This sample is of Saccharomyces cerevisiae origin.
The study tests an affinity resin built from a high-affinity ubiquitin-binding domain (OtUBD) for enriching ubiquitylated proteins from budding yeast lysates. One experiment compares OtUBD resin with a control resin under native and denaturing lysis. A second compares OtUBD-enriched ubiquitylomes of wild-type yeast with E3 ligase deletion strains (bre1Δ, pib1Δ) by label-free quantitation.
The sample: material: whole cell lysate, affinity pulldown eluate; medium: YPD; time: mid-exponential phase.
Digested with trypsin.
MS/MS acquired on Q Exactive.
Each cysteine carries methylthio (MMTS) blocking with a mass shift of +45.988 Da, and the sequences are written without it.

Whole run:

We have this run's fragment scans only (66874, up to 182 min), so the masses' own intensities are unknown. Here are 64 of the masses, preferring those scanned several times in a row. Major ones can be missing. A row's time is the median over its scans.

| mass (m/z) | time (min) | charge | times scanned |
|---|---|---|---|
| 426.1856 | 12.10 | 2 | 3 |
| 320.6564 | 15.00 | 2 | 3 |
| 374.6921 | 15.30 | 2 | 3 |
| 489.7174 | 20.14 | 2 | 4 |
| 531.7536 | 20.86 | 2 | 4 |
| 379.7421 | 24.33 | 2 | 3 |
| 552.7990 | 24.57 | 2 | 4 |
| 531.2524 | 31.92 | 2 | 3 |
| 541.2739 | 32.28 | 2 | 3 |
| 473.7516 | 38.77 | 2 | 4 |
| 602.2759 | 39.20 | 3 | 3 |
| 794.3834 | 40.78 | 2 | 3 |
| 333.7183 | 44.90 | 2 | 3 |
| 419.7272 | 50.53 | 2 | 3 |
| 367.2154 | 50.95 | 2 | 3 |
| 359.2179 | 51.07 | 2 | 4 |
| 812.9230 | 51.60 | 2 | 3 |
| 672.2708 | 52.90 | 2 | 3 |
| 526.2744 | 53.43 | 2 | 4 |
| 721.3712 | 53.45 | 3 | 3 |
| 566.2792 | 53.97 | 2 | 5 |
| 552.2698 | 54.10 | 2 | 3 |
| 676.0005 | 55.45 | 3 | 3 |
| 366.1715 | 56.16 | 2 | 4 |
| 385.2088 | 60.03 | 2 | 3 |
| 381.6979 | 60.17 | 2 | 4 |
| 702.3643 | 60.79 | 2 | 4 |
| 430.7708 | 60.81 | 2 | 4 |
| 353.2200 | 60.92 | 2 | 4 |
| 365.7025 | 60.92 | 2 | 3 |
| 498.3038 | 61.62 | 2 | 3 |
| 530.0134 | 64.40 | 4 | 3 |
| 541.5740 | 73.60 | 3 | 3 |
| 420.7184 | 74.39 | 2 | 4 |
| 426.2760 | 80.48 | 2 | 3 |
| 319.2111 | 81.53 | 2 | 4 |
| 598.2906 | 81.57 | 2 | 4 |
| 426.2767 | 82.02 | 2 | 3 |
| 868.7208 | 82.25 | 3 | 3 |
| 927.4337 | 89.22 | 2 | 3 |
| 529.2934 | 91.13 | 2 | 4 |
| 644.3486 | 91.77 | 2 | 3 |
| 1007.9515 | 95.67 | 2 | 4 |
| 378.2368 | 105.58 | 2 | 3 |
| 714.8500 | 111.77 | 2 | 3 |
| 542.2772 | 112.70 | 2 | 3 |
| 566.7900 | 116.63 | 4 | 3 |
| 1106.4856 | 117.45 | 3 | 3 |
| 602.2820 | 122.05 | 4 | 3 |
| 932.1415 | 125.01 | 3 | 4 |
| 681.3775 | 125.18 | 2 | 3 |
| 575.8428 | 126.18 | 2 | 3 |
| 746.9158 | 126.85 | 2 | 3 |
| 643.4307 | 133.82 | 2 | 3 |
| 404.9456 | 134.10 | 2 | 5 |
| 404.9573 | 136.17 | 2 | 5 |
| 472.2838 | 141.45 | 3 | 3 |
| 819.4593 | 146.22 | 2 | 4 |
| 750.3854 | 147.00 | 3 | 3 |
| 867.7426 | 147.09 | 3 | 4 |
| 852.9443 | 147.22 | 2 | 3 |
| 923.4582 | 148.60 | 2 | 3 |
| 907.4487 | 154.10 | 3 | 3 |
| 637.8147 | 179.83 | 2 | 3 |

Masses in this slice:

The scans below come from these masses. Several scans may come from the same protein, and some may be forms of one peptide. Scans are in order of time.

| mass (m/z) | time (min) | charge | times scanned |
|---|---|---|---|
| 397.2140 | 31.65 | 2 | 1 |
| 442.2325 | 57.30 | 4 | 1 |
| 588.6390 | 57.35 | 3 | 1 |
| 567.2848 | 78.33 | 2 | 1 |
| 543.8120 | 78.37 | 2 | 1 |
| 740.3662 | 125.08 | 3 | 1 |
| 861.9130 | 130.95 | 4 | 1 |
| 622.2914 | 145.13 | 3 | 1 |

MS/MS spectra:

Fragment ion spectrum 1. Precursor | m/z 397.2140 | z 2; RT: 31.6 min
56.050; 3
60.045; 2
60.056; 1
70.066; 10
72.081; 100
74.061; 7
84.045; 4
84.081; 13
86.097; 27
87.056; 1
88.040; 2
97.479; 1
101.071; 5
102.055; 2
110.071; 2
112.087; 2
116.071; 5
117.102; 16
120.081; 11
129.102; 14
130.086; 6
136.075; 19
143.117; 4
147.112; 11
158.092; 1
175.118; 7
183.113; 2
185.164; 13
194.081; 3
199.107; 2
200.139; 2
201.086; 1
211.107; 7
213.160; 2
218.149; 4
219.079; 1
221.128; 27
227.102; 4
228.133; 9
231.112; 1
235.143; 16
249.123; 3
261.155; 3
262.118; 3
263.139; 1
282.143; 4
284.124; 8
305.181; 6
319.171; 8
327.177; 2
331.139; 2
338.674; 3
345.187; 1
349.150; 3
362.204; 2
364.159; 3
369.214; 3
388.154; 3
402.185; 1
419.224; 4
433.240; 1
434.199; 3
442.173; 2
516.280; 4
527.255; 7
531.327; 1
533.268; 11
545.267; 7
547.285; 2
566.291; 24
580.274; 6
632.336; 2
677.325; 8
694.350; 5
Matched peaks:
72.081  imm(V)
566.291  y5+
129.102  y1-H2O+
84.081  imm(K-NH3)
147.112  y1+
120.081  imm(F)
228.133  b2+
677.325  y6-NH3+
211.107  b2-NH3+
305.181  y3+
130.086  y1-NH3+
694.350  y6+
101.071  imm(Q)
84.045  imm(Q-NH3)
419.224  y4+
218.149  y2+
338.674  y6-H2O++
349.150  internal-FNS
60.045  imm(S)
200.139  a2+
331.139  internal-FNS-H2O
87.056  imm(N)
Call: VQFNSAK, probability 99%
Likely also present: YVVDSGR (2+), giving y1+ 175.118, b2+ 263.139, y3+ 319.171, b3+ 362.204, y4+ 434.199, y5+ 533.268, y6+ 632.336

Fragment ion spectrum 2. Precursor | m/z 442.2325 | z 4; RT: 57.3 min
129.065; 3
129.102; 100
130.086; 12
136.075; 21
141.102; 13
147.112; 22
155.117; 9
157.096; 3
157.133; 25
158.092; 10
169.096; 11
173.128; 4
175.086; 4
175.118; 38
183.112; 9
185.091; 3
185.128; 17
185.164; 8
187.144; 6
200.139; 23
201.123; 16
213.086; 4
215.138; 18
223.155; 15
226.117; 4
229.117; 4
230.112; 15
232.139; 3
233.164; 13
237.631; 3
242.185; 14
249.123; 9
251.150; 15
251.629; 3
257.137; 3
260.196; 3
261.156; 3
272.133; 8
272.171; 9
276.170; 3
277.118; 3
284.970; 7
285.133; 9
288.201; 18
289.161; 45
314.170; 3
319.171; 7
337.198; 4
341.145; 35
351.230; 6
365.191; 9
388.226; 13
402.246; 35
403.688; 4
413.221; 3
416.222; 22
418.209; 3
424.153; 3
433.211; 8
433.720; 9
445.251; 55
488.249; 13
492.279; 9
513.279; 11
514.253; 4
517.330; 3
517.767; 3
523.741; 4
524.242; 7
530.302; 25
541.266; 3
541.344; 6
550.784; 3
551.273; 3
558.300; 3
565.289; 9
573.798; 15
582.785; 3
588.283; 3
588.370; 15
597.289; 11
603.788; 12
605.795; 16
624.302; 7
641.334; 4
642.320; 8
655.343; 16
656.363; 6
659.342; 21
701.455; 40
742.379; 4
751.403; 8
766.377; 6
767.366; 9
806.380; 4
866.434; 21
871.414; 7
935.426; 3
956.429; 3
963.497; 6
Matched peaks:
445.251  y5+
289.161  y3+
175.118  y1+
341.145  internal-PAGD
866.434  b8+
655.343  y7-H2O+
251.150  b2+
223.155  a2+
388.226  y4+
603.788  b12++
158.092  y1-NH3+
433.720  b8++
767.366  b7+
272.133  y3-NH3+
963.497  b9+
226.117  internal-PAG
232.139  y2+
517.767  b10++
Call: HIGKDTDVPAGDIGVGGR as its M+2 isotope, probability 99%

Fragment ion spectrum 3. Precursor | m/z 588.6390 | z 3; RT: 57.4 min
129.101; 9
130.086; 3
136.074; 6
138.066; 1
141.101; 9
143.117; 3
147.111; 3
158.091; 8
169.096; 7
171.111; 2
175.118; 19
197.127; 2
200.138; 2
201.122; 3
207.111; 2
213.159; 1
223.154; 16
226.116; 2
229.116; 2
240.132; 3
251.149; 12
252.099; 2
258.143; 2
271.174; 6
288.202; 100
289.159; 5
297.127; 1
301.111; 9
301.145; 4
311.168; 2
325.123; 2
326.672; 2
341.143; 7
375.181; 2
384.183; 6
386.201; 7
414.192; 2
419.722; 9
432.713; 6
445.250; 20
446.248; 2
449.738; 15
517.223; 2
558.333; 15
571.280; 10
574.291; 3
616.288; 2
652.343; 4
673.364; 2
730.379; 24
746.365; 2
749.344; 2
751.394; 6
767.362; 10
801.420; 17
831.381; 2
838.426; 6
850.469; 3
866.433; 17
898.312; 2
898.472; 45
Matched peaks:
898.472  y10+
730.379  y8+
445.250  y5+
175.118  y1+
801.420  y9+
866.433  b8+
223.154  a2+
449.738  y10++
558.333  y6+
251.149  b2+
767.362  b7+
141.101  internal-PA-CO
158.091  y1-NH3+
169.096  internal-PA
341.143  internal-PAGD
384.183  b7++
289.159  y3+
652.343  b6+
143.117  internal-IG-CO
201.122  internal-DI-CO
229.116  internal-DI
326.672  b6++
226.116  internal-PAG
673.364  y7+
375.181  b7-H2O++
749.344  b7-H2O+
197.127  internal-VP
171.111  internal-IG
Call: HIGKDTDVPAGDIGVGGR, probability 99%

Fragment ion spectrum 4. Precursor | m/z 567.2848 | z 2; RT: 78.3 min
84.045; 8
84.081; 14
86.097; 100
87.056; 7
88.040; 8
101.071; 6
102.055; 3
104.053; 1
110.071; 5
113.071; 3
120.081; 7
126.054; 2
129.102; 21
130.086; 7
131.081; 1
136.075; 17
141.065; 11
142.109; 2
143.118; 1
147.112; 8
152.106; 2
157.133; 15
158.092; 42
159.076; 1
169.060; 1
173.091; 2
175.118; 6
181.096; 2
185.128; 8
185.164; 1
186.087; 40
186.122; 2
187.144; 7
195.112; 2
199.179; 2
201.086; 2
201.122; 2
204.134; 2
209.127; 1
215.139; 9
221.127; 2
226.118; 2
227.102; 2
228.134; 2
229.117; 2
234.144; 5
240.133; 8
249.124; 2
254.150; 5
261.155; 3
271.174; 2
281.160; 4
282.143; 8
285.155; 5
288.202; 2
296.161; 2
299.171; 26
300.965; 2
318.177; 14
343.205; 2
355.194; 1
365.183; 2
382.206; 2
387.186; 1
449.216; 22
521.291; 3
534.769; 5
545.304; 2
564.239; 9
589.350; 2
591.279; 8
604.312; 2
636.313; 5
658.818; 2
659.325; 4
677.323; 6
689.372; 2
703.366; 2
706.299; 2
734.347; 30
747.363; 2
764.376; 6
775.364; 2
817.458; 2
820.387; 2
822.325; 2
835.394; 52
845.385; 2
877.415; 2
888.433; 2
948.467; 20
Matched peaks:
86.097  imm(L/I)
835.394  y9+
158.092  a2+
186.087  b2+
734.347  y8+
299.171  b3+
449.216  y5+
129.102  y1-H2O+
157.133  internal-AL-CO
318.177  y4+
84.081  imm(K-NH3)
141.065  internal-TG-H2O
564.239  y6+
215.139  internal-LT
282.143  b3-NH3+
88.040  imm(D)
185.128  internal-AL
147.112  y1+
130.086  y1-NH3+
187.144  internal-LT-CO
87.056  a1+
677.323  y7+
281.160  b3-H2O+
261.155  y3+
201.122  internal-LD-CO
271.174  a3+
186.122  y2-H2O+
229.117  internal-LD
382.206  b4-H2O+
204.134  y2+
387.186  internal-TGLD
131.081  internal-TG-CO
169.060  b2-NH3+
159.076  internal-TG
104.053  imm(M)
Call: NALTGLDMGGGK, probability 99%

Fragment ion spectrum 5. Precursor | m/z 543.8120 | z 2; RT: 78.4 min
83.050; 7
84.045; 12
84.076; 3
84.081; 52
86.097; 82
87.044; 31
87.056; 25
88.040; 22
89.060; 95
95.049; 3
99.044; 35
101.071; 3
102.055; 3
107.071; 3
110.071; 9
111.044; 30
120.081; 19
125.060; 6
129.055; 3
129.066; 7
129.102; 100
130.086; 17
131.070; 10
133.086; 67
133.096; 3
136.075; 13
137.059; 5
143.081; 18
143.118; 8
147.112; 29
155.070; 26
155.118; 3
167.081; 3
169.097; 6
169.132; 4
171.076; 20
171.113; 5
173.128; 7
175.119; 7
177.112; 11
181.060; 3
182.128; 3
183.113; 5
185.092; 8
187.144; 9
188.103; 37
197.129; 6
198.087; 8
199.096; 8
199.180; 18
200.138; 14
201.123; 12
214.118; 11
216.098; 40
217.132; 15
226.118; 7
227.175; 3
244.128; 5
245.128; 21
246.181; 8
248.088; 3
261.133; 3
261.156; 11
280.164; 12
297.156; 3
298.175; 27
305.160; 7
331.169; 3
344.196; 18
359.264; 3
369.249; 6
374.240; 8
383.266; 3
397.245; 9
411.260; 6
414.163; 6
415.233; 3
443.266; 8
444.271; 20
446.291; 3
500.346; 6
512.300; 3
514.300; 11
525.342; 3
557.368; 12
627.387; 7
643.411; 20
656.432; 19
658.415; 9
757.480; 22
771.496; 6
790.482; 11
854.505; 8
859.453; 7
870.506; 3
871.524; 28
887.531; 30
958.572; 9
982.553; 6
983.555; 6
Matched peaks:
129.102  y1-H2O+
86.097  imm(L/I)
84.081  imm(K-NH3)
216.098  b2+
188.103  a2+
147.112  y1+
871.524  y8+
298.175  internal-LPS
87.056  a1+
757.480  y7+
656.432  y6+
130.086  y1-NH3+
280.164  internal-LPS-H2O
397.245  internal-PSLV
246.181  y2+
198.087  b2-H2O+
411.260  internal-LPSL
414.163  b4-NH3+
525.342  y5-H2O+
359.264  y3+
Call: NTNTLPSLVK, probability 99%
Likely also present: KAPFVVALNK (2+), giving b2+ 200.138, y2+ 261.156, y3+ 374.240, y6+ 643.411, y7+ 790.482, y8+ 887.531, y9+ 958.572

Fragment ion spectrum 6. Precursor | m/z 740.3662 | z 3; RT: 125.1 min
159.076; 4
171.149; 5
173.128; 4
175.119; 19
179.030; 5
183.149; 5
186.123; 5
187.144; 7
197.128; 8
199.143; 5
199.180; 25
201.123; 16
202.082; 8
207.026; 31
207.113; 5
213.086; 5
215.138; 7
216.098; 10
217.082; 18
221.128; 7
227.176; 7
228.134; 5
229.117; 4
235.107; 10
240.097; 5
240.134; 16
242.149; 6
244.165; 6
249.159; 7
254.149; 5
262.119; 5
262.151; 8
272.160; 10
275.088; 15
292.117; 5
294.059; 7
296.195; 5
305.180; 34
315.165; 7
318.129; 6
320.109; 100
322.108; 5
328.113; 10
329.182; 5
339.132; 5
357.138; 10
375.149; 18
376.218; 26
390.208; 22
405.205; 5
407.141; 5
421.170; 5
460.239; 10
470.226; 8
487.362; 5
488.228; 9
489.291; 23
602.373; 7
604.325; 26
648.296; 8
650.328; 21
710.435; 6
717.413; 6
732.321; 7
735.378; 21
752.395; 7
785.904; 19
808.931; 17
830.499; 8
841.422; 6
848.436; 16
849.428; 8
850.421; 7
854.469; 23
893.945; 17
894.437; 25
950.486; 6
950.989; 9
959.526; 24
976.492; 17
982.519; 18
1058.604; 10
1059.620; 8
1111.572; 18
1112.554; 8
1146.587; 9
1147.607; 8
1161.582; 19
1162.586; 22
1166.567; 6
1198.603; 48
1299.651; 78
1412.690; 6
Matched peaks:
320.109  b3+
1299.651  y12+
1198.603  y11+
305.180  y3+
207.026  b2+
376.218  y4+
604.325  y6+
199.180  internal-II-CO
854.469  y8+
650.328  y12++
735.378  y14++
785.904  y15++
982.519  y9+
375.149  internal-SETG
217.082  internal-SE
1111.572  y10+
893.945  y17++
201.123  y2-NH3+
272.160  internal-TGI
950.989  y18++ M+1
197.128  internal-IT-H2O
215.138  internal-IT
850.421  y16++
227.176  internal-II
187.144  internal-IT-CO
841.422  y16-H2O++
242.149  internal-QI
950.486  y18++
318.129  internal-SET
179.030  a2+
254.149  internal-TGI-H2O
292.117  a3+
229.117  internal-DI
159.076  internal-TG
Call: GCIISETGITSEQIHDIASAK, probability 90%

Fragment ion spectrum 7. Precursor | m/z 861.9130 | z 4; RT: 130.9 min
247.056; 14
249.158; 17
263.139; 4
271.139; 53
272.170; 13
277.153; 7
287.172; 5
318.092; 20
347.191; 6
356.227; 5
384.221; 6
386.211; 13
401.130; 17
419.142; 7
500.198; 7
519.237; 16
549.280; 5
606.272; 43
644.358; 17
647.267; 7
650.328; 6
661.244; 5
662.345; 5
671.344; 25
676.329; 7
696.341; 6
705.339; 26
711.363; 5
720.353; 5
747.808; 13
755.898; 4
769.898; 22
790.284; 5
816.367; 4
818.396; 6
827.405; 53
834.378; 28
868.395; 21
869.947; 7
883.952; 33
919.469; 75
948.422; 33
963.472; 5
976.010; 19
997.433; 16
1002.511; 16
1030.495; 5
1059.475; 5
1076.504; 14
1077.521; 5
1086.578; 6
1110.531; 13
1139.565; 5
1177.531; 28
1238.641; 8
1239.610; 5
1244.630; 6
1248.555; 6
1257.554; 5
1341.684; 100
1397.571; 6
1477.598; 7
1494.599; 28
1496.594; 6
Matched peaks:
919.469  b17++
827.405  b15++
606.272  y6+
948.422  y9+
883.952  b16++
834.378  y8+
1494.599  y14+
1177.531  y11+
705.339  y7+
769.898  b14++
318.092  internal-PCA
976.010  b18++
519.237  y5+
1002.511  b9+
247.056  internal-PC
747.808  y14++
1238.641  b11+
1477.598  y14-NH3+
419.142  internal-PCAT
1248.555  y12+
347.191  y3+
818.396  b15-H2O++
1397.571  y13+
661.244  internal-PCATQN
720.353  b13++
1139.565  b10+
1059.475  y10-NH3+
711.363  b13-H2O++
816.367  y8-H2O+
263.139  b2+
Call: YVAGARPWTHVSNVDIALPCATQNEVSGDEAK, probability 99%

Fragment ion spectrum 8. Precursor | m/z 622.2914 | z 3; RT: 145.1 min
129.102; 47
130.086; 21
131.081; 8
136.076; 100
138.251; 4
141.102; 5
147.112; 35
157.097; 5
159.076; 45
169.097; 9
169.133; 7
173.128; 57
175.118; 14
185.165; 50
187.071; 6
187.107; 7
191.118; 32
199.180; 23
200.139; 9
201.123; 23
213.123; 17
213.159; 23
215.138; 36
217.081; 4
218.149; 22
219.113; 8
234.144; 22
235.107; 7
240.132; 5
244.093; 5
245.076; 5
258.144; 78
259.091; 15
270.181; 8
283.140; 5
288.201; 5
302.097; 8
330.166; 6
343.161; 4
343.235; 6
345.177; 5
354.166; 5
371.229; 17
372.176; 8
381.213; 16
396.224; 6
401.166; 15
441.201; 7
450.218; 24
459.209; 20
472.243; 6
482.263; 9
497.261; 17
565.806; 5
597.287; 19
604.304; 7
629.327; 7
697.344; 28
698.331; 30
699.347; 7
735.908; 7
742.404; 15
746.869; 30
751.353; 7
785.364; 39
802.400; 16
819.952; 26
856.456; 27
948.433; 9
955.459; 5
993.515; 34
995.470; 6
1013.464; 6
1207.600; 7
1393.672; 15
Matched peaks:
136.076  imm(Y)
173.128  a2+
129.102  y1-H2O+
785.364  y7+
147.112  y1+
698.331  y6+
450.218  y4+
201.123  b2+
234.144  y2+
130.086  y1-NH3+
459.209  b4+
597.287  y5+
948.433  y8+
372.176  internal-LEE
441.201  b4-H2O+
330.166  b3+
345.177  y3-H2O+
354.166  internal-LEE-H2O
Call: SLEEIVDEYSTFSESK as its M+2 isotope, probability 99%

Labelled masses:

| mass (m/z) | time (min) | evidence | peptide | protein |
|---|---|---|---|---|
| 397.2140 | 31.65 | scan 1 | VQFNSAK | GDH3 |
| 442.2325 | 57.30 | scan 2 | HIGKDTDVPAGDIGVGGR as its M+2 isotope | GDH3 |
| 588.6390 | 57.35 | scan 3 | HIGKDTDVPAGDIGVGGR | GDH3 |
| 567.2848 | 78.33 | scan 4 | NALTGLDMGGGK | GDH3 |
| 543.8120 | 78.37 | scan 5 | NTNTLPSLVK | GDH3 |
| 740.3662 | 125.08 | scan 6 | GCIISETGITSEQIHDIASAK | GDH3 |
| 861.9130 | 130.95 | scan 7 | YVAGARPWTHVSNVDIALPCATQNEVSGDEAK | GDH3 |
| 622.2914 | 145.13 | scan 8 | SLEEIVDEYSTFSESK as its M+2 isotope | GDH3 |

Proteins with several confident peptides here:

- Scans 1, 2, 3, 4, 5, 6, 7 and 8: 7 peptides of NADP-specific glutamate dehydrogenase 2 (GDH3, P39708). These scans cover residues 65-71, 100-111, 140-157, 252-272, 277-292, 295-326 and 427-436 of its 457 residues.